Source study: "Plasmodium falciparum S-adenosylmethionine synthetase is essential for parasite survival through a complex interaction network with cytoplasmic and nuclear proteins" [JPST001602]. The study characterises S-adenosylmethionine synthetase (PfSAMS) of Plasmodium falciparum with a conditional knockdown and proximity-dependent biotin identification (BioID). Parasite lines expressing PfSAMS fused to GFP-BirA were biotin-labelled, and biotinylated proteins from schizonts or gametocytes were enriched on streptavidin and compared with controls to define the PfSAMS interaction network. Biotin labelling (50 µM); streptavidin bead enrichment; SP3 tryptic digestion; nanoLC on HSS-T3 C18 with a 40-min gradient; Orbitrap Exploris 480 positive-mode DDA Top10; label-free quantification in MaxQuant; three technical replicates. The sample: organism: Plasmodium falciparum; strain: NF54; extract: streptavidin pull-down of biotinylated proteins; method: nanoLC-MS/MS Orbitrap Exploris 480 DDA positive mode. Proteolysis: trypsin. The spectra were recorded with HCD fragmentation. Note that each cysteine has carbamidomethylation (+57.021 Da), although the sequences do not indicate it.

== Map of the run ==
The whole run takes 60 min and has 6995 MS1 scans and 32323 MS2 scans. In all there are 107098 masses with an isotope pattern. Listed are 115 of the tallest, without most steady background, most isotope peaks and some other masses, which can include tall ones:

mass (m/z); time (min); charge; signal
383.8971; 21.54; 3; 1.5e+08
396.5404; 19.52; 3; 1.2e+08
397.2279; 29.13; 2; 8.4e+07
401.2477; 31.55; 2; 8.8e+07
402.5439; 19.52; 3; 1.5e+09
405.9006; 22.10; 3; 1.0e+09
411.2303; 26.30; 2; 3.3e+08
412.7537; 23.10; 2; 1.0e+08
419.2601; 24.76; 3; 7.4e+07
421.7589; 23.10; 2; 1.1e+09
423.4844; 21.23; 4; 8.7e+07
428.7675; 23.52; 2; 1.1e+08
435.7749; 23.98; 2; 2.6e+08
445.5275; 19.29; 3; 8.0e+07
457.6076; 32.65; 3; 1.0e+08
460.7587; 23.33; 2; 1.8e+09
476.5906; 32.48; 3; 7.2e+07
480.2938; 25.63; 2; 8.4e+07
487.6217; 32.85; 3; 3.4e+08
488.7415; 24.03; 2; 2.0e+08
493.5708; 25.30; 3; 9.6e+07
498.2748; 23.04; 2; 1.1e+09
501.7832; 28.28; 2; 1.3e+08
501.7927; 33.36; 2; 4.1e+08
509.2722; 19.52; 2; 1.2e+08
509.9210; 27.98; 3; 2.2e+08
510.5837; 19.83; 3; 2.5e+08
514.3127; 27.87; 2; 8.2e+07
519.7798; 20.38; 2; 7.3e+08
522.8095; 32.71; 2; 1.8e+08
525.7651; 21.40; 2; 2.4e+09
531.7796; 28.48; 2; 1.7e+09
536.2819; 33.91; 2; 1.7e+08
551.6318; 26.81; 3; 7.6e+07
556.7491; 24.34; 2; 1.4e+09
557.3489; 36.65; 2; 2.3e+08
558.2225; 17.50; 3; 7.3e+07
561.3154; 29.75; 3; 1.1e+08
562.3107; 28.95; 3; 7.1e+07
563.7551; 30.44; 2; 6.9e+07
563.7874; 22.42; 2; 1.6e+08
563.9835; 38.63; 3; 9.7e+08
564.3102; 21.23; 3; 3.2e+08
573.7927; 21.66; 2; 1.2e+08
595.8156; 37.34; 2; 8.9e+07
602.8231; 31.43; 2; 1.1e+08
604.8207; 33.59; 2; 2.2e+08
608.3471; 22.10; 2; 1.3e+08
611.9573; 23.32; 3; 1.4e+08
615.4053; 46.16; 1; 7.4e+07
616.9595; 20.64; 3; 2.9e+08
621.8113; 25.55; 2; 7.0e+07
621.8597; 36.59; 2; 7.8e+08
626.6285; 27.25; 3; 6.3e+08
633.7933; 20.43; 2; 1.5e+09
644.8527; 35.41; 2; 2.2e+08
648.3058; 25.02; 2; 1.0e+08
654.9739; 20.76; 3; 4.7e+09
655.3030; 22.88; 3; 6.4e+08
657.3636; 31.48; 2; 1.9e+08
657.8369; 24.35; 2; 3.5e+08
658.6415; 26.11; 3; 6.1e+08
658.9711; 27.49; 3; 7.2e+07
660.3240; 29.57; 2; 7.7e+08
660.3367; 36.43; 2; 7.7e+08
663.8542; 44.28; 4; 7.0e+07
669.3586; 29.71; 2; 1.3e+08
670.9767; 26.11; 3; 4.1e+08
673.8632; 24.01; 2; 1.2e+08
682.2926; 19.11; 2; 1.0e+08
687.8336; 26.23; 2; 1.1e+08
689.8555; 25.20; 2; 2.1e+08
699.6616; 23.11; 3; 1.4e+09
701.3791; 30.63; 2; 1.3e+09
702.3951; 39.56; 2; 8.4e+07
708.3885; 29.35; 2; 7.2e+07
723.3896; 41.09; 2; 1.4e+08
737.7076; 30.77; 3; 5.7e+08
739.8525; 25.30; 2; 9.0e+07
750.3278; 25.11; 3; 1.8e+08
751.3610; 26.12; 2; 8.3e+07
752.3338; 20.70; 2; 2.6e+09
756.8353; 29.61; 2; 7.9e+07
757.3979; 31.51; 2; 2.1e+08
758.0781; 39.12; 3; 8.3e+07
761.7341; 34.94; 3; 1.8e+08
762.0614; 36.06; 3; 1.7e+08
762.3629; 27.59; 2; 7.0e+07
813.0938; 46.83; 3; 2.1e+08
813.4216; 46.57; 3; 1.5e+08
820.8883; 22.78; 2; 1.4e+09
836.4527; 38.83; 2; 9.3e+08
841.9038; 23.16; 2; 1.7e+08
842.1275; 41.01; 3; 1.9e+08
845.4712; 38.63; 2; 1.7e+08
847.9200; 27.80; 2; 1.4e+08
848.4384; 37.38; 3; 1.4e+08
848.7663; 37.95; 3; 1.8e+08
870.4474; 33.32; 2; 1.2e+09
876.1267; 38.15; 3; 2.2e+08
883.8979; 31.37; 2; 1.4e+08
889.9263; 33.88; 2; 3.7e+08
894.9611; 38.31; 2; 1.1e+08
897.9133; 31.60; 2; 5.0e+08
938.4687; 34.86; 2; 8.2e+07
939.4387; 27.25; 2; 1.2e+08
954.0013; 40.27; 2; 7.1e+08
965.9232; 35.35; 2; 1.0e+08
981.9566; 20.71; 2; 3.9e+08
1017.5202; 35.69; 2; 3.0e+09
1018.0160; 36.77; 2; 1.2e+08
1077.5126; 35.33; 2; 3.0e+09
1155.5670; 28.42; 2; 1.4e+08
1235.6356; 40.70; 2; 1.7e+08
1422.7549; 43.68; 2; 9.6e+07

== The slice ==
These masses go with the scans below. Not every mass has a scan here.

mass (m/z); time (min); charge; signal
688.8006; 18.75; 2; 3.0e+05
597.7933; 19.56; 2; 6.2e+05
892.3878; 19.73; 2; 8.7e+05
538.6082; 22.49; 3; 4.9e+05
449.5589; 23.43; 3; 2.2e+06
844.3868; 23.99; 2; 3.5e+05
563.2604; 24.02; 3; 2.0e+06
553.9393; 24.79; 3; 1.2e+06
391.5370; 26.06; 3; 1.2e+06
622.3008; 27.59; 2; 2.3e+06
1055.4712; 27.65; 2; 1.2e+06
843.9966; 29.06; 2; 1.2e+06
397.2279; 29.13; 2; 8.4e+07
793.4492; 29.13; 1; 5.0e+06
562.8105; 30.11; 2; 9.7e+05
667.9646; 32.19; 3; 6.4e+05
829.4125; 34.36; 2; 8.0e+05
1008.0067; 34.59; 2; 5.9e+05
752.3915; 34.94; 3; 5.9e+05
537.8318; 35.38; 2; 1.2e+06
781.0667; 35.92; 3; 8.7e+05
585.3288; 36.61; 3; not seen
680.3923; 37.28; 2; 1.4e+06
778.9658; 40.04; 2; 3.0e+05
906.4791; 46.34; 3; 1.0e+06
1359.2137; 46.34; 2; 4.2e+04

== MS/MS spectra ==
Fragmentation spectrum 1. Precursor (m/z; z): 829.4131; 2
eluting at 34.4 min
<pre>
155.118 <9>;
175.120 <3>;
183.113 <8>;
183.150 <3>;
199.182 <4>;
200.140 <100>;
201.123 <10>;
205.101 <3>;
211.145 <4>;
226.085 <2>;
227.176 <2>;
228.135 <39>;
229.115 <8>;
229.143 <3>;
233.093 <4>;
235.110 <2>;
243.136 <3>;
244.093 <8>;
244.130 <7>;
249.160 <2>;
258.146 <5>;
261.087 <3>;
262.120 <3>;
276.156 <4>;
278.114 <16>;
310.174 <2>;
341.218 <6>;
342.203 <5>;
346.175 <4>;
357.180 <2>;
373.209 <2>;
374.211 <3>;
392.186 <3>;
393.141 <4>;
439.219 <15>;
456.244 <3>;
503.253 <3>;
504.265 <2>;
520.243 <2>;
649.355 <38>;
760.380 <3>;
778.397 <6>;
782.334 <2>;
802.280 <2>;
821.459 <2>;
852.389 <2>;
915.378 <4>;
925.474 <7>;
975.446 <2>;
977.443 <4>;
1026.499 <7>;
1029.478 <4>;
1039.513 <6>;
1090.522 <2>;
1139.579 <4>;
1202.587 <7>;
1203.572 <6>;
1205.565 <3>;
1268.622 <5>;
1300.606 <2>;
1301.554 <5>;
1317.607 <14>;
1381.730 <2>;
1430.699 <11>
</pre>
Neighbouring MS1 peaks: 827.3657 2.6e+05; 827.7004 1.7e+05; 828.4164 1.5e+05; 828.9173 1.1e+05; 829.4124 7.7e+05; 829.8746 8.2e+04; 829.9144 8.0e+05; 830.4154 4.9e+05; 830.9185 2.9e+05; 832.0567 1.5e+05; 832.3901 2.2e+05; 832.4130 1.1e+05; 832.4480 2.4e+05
Sequence: NIIDYNFEPIYEK 99%
Peak annotations:
int. PI-28 183.150
int. II-28 199.182
a2 200.140
int. PI 211.145
int. II 227.176
b2 228.135
y2-18 258.146
int. NF 262.120
y2 276.156
int. YN 278.114
b3 341.218
int. IID 342.203
int. PIY 374.211
int. DYN 393.141
y3 439.219
b4 456.244
int. EPIY 503.253
y5 649.355
y6-18 760.380
y6 778.397
y7 925.474
y8 1039.513
y9 1202.587
y10 1317.607
y11 1430.699

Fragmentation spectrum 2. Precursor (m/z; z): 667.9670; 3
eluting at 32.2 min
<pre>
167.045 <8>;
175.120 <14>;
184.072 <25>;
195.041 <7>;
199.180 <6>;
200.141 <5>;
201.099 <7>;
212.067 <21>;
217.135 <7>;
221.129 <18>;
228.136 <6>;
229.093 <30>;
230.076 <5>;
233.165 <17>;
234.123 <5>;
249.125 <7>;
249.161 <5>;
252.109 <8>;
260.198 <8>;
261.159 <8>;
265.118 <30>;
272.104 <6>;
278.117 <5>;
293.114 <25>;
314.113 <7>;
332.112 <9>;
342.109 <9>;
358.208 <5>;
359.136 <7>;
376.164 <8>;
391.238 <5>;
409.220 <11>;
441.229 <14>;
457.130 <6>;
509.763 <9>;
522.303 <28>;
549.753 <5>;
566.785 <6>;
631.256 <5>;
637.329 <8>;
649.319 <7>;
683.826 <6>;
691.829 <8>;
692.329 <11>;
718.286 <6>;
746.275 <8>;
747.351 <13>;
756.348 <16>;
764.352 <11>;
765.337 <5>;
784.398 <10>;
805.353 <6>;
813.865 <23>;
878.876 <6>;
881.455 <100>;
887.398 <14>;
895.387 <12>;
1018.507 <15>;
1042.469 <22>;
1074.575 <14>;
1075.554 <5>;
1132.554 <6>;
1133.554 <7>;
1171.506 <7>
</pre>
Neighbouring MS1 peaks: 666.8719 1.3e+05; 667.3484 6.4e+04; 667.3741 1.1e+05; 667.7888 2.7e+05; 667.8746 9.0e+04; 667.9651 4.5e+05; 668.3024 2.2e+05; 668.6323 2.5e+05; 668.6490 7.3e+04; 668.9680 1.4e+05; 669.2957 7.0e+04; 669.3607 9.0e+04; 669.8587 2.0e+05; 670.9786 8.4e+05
Sequence: NNFDESYNHPFDISFR 99%
Peak annotations:
y1 175.120
a2 201.099
b2-17 212.067
b2 229.093
int. NH 252.109
int. DES 332.112
b3-17 359.136
b3 376.164
y3 409.220
y7^2 441.229
y8^2 509.763
y4 522.303
y9^2 566.785
y5 637.329
y11^2 691.829
y11^2 13C 692.329
y12-18^2 747.351
y12^2 756.348
y6 784.398
y13-17^2 805.353
y13^2 813.865
y14-17^2 878.876
y7 881.455
y14^2 887.398
y8 1018.507
y9 1132.554
y9 13C 1133.554
Probably co-isolated: YEFMDMEEIK [z=2] - y2 260.198, b2 293.114, y5 649.319, y6 764.352, y7 895.387, y9 1171.506

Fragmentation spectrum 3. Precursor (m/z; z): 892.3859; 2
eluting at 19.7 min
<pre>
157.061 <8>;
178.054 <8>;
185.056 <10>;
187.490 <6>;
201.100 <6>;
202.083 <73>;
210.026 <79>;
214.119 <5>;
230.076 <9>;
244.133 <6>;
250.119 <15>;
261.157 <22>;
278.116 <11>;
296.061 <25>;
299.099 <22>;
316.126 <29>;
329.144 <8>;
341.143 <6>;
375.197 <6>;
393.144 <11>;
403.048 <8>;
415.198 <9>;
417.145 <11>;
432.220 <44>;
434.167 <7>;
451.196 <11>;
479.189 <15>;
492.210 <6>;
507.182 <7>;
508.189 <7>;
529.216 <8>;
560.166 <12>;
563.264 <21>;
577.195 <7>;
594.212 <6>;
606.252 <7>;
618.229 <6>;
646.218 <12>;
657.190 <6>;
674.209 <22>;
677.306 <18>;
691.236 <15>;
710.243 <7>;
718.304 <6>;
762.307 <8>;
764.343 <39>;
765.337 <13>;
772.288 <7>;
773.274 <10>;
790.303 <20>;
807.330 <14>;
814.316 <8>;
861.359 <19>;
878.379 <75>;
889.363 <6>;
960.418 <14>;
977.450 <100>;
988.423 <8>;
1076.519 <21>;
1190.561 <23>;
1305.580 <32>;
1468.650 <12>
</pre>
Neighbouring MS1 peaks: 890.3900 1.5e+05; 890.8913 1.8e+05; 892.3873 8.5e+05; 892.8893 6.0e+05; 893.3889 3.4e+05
Sequence: SNNYDNVVNSNMGNNK 99%
Peak annotations:
b2-17 185.056
b2 202.083
int. NV 214.119
int. DN 230.076
y2-17 244.133
int. NY-28 250.119
y2 261.157
int. NY 278.116
b3-17 299.099
b3 316.126
int. DNV 329.144
y3 375.197
int. NYD 393.144
y4-17 415.198
y4 432.220
a4 451.196
b4 479.189
int. YDNV 492.210
int. NNYD 507.182
y5 563.264
b5-17 577.195
b5 594.212
y6 677.306
b6-17 691.236
y7 764.343
b7-17 790.303
b7 807.330
y8-17 861.359
y8 878.379
b8-17 889.363
y9-17 960.418
y9 977.450
y10 1076.519
y11 1190.561
y12 1305.580
y13 1468.650

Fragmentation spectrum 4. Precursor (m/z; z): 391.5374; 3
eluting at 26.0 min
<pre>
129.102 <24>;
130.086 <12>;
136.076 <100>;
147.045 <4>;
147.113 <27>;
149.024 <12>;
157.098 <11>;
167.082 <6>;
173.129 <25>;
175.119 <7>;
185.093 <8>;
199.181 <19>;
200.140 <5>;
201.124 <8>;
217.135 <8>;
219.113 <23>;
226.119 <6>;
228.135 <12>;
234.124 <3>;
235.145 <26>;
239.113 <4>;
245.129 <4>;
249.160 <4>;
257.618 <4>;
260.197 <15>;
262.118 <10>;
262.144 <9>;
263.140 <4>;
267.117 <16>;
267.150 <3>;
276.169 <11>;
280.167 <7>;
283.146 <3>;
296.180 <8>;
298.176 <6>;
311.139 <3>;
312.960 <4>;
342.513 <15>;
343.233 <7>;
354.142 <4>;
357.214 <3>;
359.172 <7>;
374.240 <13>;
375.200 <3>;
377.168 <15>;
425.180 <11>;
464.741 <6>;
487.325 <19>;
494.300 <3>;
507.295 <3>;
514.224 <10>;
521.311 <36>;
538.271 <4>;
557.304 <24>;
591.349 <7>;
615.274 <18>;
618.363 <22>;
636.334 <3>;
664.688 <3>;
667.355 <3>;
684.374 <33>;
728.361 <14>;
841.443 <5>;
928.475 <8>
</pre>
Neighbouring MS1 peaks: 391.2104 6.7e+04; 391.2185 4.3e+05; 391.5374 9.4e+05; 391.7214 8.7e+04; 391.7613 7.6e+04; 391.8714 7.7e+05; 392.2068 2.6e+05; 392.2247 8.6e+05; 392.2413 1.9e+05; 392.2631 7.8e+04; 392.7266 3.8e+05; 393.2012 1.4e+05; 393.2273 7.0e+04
Sequence: FPSLITHN(deam)DK 99%
Peak annotations:
y1-18 129.102
y1-17 130.086
y1 147.113
a2 217.135
b2 245.129
y4^2 257.618
y2 262.144
y9^3 342.513
y3 377.168
y8^2 464.741
y4 514.224
y5 615.274
y6 728.361
y7 841.443
y8 928.475

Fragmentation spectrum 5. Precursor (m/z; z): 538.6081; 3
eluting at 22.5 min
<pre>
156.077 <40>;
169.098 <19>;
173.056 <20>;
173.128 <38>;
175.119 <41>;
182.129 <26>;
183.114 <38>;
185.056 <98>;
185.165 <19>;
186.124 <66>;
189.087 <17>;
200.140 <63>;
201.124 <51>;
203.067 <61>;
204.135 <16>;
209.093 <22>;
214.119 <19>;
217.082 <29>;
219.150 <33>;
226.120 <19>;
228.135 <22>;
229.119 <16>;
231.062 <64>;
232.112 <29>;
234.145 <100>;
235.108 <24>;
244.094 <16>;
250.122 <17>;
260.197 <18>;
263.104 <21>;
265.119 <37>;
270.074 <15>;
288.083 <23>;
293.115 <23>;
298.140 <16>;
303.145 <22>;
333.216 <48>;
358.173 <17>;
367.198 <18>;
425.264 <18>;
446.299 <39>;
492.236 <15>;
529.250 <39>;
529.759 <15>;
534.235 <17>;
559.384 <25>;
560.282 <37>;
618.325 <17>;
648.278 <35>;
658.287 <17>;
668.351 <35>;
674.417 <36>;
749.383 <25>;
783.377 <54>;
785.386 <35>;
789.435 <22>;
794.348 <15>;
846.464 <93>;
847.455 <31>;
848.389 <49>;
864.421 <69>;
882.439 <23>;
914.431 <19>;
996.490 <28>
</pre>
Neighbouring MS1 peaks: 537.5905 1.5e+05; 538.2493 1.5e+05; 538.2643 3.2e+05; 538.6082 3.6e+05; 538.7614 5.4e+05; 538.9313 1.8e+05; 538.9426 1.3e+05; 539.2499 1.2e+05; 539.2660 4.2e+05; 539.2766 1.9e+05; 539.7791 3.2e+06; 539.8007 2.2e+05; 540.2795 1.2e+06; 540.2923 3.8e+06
Sequence: NKDFLNVDNEHIR 99%
Peak annotations:
y1 175.119
b2-17 226.120
b3 358.173
y3 425.264
b5 618.325
y5 668.351
y6 783.377
y7 882.439
y8 996.490

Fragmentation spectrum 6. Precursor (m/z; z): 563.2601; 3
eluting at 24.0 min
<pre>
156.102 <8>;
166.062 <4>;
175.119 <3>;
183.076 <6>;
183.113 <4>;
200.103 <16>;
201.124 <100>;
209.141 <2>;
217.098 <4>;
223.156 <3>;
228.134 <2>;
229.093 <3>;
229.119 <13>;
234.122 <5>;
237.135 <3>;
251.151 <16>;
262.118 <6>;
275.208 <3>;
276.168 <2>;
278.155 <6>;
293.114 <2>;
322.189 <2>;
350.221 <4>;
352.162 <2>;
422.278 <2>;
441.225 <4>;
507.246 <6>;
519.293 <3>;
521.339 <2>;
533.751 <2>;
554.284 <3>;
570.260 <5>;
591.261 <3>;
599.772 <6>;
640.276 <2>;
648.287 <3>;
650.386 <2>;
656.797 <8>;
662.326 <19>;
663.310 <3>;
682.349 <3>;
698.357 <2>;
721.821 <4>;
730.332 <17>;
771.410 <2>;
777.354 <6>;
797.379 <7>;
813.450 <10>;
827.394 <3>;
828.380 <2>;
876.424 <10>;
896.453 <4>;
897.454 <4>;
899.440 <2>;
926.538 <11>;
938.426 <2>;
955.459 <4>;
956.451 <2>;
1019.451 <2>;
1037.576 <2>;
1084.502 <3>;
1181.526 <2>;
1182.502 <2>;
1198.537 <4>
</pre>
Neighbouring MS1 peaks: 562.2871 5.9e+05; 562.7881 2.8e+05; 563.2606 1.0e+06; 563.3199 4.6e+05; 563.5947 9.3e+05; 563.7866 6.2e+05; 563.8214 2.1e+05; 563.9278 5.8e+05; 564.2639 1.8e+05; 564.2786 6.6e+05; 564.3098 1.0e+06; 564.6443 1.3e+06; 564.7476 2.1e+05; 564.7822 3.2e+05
Sequence: DIFNNEQEKEYMK 99%
Peak annotations:
a2 201.124
int. NN 229.093
b2 229.119
int. FN-28 234.122
int. FN 262.118
y2 278.155
int. EY 293.114
y8-18^2 533.751
y4 570.260
y9-17^2 591.261
y9^2 599.772
y10-17^2 648.287
y10^2 656.797
y5 698.357
y11-17^2 721.821
y11^2 730.332
y6 827.394
y7-17 938.426
y7 955.459
y8 1084.502
y9-17 1181.526
y9 1198.537
Probably co-isolated: LHVDPENFR [z=2] - y1 175.119, b2 251.151, y2 322.189, b3 350.221, y5 662.326, y6 777.354, y7 876.424

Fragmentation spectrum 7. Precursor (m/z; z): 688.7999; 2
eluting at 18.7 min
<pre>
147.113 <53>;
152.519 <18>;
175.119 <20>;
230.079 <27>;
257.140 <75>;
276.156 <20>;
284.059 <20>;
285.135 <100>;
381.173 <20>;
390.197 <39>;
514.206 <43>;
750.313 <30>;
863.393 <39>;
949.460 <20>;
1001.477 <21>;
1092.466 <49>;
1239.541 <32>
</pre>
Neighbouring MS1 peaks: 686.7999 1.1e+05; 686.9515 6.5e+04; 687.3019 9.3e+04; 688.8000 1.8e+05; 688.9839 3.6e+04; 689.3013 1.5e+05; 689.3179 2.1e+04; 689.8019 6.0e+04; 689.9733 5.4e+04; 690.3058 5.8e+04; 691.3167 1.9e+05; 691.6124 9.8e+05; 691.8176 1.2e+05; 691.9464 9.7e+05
Sequence: HFNDINMDNEK 99%
Peak annotations:
y1 147.113
int. ND 230.079
a2 257.140
y2 276.156
b2 285.135
b3-18 381.173
y3 390.197
b4 514.206
y6 750.313
y7 863.393
y9 1092.466
y10 1239.541

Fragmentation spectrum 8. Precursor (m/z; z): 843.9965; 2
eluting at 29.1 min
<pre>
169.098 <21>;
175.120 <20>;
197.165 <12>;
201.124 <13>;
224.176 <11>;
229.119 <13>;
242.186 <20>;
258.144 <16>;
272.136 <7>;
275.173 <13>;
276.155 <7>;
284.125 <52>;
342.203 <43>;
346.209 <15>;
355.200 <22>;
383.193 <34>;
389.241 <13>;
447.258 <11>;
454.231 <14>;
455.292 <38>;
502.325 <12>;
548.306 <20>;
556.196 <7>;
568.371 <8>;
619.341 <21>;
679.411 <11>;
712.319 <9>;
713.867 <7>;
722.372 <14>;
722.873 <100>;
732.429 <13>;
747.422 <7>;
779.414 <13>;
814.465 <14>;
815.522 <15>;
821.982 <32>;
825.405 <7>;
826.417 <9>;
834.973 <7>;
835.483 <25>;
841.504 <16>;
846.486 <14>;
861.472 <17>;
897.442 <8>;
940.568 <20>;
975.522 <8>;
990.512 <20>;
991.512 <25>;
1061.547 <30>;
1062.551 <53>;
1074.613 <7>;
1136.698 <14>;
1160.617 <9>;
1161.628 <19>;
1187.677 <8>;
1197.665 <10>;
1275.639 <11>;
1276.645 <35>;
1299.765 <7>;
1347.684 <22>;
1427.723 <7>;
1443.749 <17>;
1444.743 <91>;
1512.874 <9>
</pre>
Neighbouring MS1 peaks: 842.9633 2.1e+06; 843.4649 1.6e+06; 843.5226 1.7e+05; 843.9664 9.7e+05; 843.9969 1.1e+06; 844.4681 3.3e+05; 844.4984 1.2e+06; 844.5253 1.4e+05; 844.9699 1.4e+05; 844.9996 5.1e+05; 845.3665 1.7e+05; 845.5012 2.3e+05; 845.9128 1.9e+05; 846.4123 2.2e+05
Sequence: not identified
A peptide near this m/z would explain some peaks: KLPADVAEELATTAQK [z=2] - b2 242.186, y2 275.173, y3 346.209, y4 447.258, y5 548.306, y6 619.341, y7 732.429, y8 861.472, y9 990.512, y10 1061.547, y11 1160.617, y12 1275.639

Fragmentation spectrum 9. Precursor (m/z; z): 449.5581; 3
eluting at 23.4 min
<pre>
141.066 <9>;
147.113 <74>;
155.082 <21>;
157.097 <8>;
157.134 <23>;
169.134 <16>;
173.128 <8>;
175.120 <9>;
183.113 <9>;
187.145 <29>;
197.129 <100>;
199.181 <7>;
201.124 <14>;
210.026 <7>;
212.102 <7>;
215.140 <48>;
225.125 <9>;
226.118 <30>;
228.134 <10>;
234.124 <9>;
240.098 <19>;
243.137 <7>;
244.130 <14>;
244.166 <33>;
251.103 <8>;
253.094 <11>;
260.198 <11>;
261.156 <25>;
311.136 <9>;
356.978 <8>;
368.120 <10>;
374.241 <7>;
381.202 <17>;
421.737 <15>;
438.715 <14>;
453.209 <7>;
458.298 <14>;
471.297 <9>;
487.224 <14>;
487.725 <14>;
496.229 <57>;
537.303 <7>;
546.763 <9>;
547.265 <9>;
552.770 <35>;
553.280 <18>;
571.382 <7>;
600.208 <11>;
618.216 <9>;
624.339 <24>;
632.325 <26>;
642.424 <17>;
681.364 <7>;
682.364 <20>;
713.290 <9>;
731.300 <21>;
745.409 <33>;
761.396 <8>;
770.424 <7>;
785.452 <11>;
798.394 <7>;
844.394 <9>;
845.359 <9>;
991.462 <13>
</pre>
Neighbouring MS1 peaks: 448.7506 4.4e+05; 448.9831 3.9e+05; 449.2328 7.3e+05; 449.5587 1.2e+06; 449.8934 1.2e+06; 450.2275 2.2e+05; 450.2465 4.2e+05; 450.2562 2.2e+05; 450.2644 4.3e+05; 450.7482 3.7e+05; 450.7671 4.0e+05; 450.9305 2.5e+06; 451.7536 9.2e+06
Sequence: ELLDDHSYLNK 99%
Peak annotations:
y1 147.113
a2 215.140
b2-18 225.125
b2 243.137
y2-17 244.130
y2 261.156
int. DDH 368.120
y3 374.241
y6^2 381.202
y7^2 438.715
b8^2 487.224
b8^2 13C 487.725
y8^2 496.229
y4 537.303
y9^2 552.770
y5 624.339
y6 761.396
y8 991.462

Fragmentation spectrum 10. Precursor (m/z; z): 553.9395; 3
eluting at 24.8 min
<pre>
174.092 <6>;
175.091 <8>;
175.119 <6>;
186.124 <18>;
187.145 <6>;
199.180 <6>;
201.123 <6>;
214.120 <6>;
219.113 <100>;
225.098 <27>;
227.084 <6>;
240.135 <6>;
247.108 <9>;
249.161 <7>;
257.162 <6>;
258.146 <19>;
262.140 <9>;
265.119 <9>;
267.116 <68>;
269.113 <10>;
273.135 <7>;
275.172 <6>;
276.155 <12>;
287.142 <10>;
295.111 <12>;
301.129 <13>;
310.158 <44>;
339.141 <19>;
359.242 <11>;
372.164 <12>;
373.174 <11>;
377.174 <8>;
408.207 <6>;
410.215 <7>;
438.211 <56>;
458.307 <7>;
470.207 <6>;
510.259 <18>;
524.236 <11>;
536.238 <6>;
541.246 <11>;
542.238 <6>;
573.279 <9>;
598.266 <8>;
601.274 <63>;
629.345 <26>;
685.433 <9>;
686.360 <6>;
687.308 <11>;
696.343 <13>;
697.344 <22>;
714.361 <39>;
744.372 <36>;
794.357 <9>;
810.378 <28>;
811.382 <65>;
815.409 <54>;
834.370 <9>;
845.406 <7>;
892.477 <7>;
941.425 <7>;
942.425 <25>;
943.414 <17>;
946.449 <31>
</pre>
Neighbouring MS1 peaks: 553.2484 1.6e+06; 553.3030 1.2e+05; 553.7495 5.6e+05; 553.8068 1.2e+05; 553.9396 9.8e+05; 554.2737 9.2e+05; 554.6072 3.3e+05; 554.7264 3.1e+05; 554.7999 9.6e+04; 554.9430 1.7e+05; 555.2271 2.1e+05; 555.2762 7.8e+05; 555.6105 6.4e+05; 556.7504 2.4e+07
Sequence: GKDHYLGNNQEKEK 45%
Peak annotations:
b2 186.124
y2-18 258.146
y2 276.155
a4 410.215
b4 438.211
a5 573.279
b5 601.274
a6 686.360
b6-18 696.343
b6-17 697.344
b6 714.361
y8 946.449

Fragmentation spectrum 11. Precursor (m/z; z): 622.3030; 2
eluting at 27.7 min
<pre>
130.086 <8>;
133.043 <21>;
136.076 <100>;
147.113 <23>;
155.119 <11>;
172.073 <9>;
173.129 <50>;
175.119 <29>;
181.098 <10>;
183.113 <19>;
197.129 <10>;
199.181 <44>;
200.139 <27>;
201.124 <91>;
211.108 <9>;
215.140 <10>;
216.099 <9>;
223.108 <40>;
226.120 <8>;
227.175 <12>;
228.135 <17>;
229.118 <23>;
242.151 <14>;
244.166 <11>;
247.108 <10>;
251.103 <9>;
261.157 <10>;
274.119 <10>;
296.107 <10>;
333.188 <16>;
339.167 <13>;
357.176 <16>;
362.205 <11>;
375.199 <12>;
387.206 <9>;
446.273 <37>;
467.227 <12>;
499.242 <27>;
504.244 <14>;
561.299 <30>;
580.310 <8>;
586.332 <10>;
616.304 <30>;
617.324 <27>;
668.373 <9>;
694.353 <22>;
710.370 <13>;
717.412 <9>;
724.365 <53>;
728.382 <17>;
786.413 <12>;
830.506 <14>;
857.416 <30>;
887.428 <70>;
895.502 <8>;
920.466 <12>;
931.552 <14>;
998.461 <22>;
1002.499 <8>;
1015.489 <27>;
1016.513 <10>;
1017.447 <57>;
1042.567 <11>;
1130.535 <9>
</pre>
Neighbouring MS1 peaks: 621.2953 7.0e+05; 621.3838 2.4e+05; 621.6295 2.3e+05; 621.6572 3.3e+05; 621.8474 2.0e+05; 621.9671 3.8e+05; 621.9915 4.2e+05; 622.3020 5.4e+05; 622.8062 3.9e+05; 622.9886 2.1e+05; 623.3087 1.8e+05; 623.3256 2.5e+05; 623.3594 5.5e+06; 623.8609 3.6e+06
Sequence: N(deam)LQYYDLSAR 98%
Peak annotations:
imm. Y 136.076
y1 175.119
a2 201.124
b2-18 211.108
b2 229.118
int. LQ 242.151
y3 333.188
b3-18 339.167
b3 357.176
y4 446.273
y8-18^2 499.242
y5 561.299
y6 724.365
y7 887.428
y8 1015.489

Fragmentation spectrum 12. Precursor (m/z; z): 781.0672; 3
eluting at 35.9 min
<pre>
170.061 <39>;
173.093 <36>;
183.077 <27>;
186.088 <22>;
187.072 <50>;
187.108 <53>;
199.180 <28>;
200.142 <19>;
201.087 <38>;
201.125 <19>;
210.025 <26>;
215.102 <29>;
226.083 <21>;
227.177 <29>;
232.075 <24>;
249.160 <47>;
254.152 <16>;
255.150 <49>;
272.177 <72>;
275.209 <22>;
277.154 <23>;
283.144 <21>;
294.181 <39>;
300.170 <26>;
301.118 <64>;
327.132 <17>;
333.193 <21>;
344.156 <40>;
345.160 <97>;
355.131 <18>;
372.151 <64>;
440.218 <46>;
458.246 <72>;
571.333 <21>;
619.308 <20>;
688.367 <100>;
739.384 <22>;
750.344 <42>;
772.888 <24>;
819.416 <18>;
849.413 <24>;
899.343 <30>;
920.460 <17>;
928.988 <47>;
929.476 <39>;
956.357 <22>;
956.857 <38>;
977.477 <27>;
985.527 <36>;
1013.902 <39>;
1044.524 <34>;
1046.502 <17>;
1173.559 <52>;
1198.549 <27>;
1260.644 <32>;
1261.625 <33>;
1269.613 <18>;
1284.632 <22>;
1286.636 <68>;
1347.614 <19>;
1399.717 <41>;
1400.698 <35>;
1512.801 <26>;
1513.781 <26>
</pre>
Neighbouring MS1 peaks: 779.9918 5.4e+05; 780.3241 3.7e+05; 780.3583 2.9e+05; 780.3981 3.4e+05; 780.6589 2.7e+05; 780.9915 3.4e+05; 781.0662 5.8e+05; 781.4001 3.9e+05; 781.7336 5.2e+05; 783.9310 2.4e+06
Sequence: GENAICAILLLENNQPSNDKK 99%
Peak annotations:
b2 187.072
y3-17^2 187.108
y2 275.209
b3 301.118
a4 344.156
int. AIC 345.160
b4-17 355.131
b4 372.151
int. ICAI 458.246
y6 688.367
y16-17^2 920.460
y16^2 928.988
y17^2 985.527
y9 1044.524
y10 1173.559
y11-17 1269.613
y11 1286.636
y12 1399.717
y13 1512.801

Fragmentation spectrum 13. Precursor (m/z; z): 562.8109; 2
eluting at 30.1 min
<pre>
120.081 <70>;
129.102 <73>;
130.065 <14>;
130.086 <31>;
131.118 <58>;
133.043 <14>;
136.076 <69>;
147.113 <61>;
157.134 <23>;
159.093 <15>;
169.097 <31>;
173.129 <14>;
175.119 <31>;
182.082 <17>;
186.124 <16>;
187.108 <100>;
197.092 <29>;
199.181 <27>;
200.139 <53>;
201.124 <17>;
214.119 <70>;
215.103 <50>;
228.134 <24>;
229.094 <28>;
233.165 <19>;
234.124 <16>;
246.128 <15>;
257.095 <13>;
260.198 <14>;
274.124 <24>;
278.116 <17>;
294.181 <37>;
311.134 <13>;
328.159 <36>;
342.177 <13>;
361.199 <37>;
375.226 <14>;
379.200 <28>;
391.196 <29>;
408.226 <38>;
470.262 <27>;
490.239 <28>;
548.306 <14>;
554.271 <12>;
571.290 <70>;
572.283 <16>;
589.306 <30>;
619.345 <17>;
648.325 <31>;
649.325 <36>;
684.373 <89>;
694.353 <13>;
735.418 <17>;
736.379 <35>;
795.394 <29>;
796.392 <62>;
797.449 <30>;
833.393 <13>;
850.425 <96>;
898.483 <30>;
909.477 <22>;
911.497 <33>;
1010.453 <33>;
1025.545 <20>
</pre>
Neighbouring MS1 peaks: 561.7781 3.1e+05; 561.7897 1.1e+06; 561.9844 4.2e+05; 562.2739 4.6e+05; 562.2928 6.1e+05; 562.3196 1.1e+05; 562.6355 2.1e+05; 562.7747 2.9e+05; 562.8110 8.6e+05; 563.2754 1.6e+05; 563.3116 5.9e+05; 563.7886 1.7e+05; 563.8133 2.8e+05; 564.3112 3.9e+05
Sequence: VNNILYNFK 99%
Peak annotations:
imm. F 120.081
y1-18 129.102
y1-17 130.086
imm. Y 136.076
y1 147.113
a2 186.124
b2-17 197.092
b2 214.119
y2 294.181
b3-17 311.134
b3 328.159
int. NNI 342.177
y3-17 391.196
y3 408.226
y4 571.290
y5 684.373
y6 797.449
y7 911.497
y8 1025.545

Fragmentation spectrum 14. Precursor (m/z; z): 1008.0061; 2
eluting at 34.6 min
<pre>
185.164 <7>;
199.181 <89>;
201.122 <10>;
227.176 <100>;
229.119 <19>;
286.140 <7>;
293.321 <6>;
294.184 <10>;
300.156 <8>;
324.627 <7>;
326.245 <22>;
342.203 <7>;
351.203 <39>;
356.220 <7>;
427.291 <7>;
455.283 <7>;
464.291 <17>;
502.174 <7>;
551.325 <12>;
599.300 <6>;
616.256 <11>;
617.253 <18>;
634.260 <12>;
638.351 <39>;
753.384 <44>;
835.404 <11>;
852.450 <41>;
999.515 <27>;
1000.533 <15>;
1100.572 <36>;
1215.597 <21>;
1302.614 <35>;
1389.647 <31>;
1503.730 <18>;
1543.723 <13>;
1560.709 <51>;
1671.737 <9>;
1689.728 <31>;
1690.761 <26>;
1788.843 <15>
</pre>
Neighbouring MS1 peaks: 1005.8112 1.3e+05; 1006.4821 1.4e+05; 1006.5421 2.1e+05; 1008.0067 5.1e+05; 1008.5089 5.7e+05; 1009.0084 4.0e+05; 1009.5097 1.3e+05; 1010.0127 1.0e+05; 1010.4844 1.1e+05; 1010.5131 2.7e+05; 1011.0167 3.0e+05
Sequence: LLVEGNSSDTFVDSSIGFK 99%
Peak annotations:
a2 199.181
int. SI 201.122
b2 227.176
int. VE 229.119
int. VEG 286.140
y2 294.184
b3 326.245
int. LVE 342.203
y3 351.203
a4 427.291
b4 455.283
y4 464.291
y5 551.325
y11-18^2 599.300
y6 638.351
y7 753.384
y8-17 835.404
y8 852.450
y9 999.515
y10 1100.572
y11 1215.597
y12 1302.614
y13 1389.647
y15 1560.709
y16-18 1671.737
y16 1689.728
y17 1788.843

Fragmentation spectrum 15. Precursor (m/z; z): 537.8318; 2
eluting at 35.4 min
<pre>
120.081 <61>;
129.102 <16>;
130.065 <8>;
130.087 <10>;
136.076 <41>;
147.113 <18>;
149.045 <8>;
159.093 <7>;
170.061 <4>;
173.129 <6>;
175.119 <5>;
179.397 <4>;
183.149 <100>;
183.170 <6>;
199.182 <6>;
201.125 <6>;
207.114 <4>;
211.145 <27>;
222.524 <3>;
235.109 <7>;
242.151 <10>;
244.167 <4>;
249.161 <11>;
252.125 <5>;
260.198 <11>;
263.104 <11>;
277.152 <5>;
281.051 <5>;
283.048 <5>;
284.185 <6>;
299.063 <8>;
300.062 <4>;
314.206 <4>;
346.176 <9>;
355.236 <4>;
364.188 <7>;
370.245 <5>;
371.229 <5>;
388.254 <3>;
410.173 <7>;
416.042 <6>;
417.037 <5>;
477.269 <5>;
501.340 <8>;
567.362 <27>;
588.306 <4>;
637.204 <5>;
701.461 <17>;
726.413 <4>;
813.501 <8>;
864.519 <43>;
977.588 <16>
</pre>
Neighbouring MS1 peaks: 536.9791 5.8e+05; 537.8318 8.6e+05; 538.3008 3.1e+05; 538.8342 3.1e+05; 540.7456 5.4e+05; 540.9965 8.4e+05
Sequence: PIYSLLQIK 99%
Peak annotations:
y1-18 129.102
y1-17 130.087
imm. Y 136.076
y1 147.113
int. SL-28 173.129
a2 183.149
int. SL 201.125
b2 211.145
int. LQ 242.151
y2 260.198
int. SLL 314.206
int. IYS-18 346.176
int. LLQ 355.236
int. IYS 364.188
y3-18 370.245
y3-17 371.229
y3 388.254
int. IYSL 477.269
y4 501.340
y6 701.461
y7 864.519

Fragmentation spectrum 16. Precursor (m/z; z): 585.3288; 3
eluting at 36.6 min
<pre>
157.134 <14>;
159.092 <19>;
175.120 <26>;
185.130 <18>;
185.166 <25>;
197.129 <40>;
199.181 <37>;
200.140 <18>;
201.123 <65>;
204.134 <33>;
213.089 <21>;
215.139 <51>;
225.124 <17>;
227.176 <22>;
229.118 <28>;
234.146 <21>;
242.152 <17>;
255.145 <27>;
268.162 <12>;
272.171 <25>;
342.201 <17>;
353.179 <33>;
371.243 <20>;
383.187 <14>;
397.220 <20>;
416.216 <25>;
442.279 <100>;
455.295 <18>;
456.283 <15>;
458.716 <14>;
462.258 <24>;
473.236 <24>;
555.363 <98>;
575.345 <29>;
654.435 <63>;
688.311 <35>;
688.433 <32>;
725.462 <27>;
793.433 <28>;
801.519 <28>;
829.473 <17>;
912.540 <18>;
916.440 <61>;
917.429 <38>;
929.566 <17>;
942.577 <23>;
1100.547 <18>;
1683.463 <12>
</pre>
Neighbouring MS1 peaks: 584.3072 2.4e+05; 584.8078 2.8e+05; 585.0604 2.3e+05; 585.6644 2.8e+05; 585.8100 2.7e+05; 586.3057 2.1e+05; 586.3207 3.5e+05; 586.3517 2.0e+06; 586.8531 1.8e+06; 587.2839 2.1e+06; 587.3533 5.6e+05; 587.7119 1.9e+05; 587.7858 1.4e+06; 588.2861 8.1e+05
Sequence: DIKEDSIDLAVIAVPR 99%
Peak annotations:
int. LA-28 157.134
y1 175.120
int. LA 185.130
int. VP 197.129
a2 201.123
b2 229.118
y2-17 255.145
y2 272.171
int. IDL 342.201
y3 371.243
y4 442.279
b8^2 458.716
y5 555.363
y6 654.435
b6 688.311
y7 725.462
b8 916.440
b10 1100.547

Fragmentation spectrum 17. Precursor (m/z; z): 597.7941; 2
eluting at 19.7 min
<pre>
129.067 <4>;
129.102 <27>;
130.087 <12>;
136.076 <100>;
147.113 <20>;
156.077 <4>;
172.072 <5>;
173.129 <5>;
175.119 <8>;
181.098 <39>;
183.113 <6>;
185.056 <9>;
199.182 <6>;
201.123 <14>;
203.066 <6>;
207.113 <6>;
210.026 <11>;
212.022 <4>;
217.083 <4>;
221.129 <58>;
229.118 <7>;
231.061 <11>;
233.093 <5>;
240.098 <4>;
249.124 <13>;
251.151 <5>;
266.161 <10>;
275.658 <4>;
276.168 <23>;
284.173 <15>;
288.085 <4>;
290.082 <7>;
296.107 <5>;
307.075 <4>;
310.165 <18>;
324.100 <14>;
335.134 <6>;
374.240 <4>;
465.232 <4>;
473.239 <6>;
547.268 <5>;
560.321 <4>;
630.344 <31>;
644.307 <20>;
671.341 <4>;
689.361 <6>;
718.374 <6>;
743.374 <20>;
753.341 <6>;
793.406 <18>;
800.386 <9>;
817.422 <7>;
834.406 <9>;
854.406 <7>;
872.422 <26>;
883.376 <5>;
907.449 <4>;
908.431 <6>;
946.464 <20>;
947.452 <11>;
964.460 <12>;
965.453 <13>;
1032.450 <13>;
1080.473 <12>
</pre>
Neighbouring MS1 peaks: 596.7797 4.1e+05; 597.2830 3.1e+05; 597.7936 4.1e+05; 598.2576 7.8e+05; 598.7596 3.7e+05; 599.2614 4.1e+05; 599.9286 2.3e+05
Sequence: TFEQEYIHK 99%
Peak annotations:
y1-18 129.102
y1-17 130.087
imm. Y 136.076
y1 147.113
a2 221.129
b2 249.124
y2-18 266.161
y2 284.173
y8^2 547.268
y4 560.321
y5 689.361
y6-17 800.386
y6 817.422
y7 946.464

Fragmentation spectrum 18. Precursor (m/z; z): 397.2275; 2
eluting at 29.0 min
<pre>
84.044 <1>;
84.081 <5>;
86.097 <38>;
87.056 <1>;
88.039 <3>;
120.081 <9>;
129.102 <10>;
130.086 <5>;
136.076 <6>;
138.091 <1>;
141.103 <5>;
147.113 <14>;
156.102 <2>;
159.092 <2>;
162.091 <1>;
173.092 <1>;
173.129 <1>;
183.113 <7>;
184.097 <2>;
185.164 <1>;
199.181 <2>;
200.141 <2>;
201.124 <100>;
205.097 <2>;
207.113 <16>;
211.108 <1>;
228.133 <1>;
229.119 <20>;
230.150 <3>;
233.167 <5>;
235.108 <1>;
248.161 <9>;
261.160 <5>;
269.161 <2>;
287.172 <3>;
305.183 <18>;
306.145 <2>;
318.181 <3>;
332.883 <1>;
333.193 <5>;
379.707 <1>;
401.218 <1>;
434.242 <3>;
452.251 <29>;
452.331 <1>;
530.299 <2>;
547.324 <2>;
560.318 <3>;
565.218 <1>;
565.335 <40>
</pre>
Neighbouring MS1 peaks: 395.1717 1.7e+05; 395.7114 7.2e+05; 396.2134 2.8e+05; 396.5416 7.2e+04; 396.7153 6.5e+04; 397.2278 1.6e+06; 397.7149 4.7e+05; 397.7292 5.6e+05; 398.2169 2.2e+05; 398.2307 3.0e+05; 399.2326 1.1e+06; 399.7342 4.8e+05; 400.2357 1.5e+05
Sequence: DLLFGTK 99%
Peak annotations:
imm. K-17 84.081
imm. L/I 86.097
a1 88.039
imm. F 120.081
y1-18 129.102
y1-17 130.086
y1 147.113
a2 201.124
int. FG 205.097
b2-18 211.108
b2 229.119
y2-18 230.150
int. LF-28 233.167
y2 248.161
int. LF 261.160
y3-18 287.172
y3 305.183
int. FGT 306.145
int. LFG 318.181
y4-18 434.242
y4 452.251
y5-18 547.324
y5 565.335

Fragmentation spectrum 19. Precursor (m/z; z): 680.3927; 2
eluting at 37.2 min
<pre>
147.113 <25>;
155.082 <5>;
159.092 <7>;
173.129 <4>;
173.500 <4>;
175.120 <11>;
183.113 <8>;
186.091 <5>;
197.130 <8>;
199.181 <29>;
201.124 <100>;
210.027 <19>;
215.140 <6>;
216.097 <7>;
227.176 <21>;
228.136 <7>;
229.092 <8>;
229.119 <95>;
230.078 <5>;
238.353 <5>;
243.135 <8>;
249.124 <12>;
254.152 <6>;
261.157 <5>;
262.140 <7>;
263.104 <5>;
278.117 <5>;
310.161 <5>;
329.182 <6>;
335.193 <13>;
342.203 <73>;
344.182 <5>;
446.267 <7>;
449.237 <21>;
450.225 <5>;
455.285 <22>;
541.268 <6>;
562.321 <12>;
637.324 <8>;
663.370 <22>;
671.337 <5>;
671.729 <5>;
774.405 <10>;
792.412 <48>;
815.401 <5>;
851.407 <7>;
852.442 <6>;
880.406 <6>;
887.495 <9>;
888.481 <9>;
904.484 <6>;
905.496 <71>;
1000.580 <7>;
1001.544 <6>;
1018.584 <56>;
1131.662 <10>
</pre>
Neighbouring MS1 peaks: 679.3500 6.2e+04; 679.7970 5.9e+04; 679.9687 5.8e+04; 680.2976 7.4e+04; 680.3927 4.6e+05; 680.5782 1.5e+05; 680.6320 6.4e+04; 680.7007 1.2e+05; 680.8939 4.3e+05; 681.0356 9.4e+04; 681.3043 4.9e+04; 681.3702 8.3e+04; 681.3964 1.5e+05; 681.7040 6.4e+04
Sequence: DIILLETLNTSK 99%
Peak annotations:
y1 147.113
int. TL-18 197.130
int. II-28 199.181
a2 201.124
int. TL 215.140
int. NT 216.097
int. II 227.176
int. LN 228.136
b2 229.119
int. LE 243.135
int. TLN 329.182
y3 335.193
b3 342.203
int. LET 344.182
y4 449.237
b4 455.285
y5 562.321
y6 663.370
y7-18 774.405
y7 792.412
y8 905.496
y9-17 1001.544
y9 1018.584
y10 1131.662

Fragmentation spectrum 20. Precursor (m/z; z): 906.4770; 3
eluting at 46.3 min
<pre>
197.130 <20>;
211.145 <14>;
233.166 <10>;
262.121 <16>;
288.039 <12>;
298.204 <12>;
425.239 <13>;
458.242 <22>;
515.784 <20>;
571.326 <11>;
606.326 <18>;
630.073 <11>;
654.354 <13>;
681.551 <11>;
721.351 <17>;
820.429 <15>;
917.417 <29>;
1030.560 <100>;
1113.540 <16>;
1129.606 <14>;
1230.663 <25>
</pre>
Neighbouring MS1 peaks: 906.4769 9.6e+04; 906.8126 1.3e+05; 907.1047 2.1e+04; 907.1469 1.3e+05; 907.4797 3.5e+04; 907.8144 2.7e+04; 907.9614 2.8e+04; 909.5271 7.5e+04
Sequence: DKDTTNELPVFNLTVPLVDNTMLK 90%
Peak annotations:
int. PV 197.130
int. LP 211.145
int. PLVD 425.239
int. PVFN 458.242
y9^2 515.784
y5 606.326
y6 721.351
y7 820.429
b8 917.417
y9 1030.560
b10 1113.540
y10 1129.606
y11 1230.663

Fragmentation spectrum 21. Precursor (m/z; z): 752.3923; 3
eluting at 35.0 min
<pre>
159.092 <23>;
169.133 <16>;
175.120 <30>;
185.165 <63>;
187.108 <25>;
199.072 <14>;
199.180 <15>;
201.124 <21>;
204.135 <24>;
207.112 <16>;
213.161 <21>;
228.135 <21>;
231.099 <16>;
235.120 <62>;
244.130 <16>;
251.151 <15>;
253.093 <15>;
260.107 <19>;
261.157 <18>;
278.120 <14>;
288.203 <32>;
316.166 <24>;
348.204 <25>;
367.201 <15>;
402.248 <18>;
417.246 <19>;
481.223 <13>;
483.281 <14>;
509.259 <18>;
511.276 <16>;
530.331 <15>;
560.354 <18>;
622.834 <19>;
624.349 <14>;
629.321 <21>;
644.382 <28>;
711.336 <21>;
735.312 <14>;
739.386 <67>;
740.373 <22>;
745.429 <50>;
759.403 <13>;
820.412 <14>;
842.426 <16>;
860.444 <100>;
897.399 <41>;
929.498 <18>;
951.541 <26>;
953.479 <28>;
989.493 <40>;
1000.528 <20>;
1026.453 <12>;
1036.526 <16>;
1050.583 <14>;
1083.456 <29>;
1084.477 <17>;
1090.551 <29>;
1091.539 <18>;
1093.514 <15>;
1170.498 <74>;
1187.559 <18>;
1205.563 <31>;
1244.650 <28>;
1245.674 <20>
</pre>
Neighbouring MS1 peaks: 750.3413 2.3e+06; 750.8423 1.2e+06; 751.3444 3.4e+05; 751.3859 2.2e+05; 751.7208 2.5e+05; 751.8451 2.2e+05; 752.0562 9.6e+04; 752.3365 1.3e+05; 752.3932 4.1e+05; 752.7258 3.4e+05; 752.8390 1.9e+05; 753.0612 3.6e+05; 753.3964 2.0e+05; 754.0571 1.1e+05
Sequence: LVPHIYIDVDTEDTNIELR 99%
Peak annotations:
y1 175.120
a2 185.165
b2 213.161
y2 288.203
int. PHI 348.204
y3 417.246
y4 530.331
b5 560.354
int. PHIYI 624.349
y5 644.382
y6 745.429
y7-18 842.426
y7 860.444
b8 951.541
y8 989.493
b9 1050.583
y9 1090.551
y10-18 1187.559
y10 1205.563

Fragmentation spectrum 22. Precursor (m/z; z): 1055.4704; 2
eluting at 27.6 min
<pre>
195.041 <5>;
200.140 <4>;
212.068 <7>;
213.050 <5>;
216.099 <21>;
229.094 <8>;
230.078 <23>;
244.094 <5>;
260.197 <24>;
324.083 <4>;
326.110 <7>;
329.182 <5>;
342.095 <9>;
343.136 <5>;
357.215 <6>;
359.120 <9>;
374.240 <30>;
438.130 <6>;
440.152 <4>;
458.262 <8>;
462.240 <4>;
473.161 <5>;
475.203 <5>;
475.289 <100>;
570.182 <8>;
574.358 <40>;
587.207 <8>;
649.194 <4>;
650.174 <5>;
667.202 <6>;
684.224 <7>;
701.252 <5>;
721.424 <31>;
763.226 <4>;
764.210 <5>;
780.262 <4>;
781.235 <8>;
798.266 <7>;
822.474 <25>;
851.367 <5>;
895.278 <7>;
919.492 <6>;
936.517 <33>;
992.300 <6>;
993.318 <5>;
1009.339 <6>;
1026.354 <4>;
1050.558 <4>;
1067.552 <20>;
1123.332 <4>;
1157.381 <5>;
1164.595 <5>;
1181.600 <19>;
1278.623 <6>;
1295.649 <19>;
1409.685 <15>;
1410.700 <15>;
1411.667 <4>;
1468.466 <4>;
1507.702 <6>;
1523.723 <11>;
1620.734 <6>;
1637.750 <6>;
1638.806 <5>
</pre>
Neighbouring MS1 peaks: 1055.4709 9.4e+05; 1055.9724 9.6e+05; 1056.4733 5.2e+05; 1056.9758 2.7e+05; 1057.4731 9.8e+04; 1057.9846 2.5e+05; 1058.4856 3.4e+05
Sequence: DNENNNNNNMNTFVTNIK 99%
Peak annotations:
b2-18 212.068
b2-17 213.050
int. NT 216.099
int. NN 229.094
b2 230.078
int. NE 244.094
y2 260.197
int. TNI 329.182
b3-17 342.095
int. NNN 343.136
y3-17 357.215
b3 359.120
y3 374.240
y4-17 458.262
b4 473.161
y4 475.289
b5-17 570.182
y5 574.358
b5 587.207
b6-17 684.224
b6 701.252
y6 721.424
b7-17 798.266
y7 822.474
y8-17 919.492
y8 936.517
b9-17 1026.354
y9 1067.552
y10 1181.600
y11-17 1278.623
y11 1295.649
y12 1409.685
y12 13C 1410.700
y13 1523.723
y14-17 1620.734

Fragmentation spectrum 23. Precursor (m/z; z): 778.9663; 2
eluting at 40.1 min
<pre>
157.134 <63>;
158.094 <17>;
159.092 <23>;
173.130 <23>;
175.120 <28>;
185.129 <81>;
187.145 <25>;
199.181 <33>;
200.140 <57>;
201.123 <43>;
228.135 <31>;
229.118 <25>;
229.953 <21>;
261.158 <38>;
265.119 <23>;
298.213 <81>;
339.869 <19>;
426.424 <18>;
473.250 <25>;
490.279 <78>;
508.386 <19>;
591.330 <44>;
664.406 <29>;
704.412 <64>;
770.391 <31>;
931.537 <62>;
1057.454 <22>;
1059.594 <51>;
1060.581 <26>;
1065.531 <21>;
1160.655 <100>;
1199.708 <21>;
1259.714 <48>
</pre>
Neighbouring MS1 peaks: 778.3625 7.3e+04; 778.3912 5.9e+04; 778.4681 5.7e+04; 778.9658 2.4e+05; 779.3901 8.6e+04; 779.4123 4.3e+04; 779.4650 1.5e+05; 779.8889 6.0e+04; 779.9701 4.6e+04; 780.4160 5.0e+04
Sequence: AILVTQNILTPFAR 99%
Peak annotations:
a2 157.134
y1-17 158.094
int. VT-28 173.130
y1 175.120
b2 185.129
int. NI-28 200.140
int. VT 201.123
int. NI 228.135
b3 298.213
y4-17 473.250
y4 490.279
y5 591.330
y6 704.412
y8 931.537
y9 1059.594
y10 1160.655
y11 1259.714

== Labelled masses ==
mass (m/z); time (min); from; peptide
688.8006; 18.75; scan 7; HFNDINMDNEK
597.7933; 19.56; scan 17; TFEQEYIHK
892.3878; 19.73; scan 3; SNNYDNVVNSNMGNNK
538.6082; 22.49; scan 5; NKDFLNVDNEHIR
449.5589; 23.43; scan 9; ELLDDHSYLNK
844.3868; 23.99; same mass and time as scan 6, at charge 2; DIFNNEQEKEYMK
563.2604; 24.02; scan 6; DIFNNEQEKEYMK
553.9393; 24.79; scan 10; GKDHYLGNNQEKEK (only a guess)
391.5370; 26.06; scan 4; FPSLITHN(deam)DK
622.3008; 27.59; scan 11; N(deam)LQYYDLSAR
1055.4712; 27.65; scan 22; DNENNNNNNMNTFVTNIK
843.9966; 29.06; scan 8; unknown
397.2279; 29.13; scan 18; DLLFGTK
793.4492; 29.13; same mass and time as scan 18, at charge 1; DLLFGTK
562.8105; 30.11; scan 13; VNNILYNFK
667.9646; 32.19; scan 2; NNFDESYNHPFDISFR
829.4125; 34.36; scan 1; NIIDYNFEPIYEK
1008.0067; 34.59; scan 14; LLVEGNSSDTFVDSSIGFK
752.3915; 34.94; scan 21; LVPHIYIDVDTEDTNIELR
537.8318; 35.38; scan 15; PIYSLLQIK
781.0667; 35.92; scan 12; GENAICAILLLENNQPSNDKK
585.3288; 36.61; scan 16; DIKEDSIDLAVIAVPR
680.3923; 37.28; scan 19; DIILLETLNTSK
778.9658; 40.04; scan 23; AILVTQNILTPFAR
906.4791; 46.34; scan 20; DKDTTNELPVFNLTVPLVDNTMLK
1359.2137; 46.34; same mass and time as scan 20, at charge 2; DKDTTNELPVFNLTVPLVDNTMLK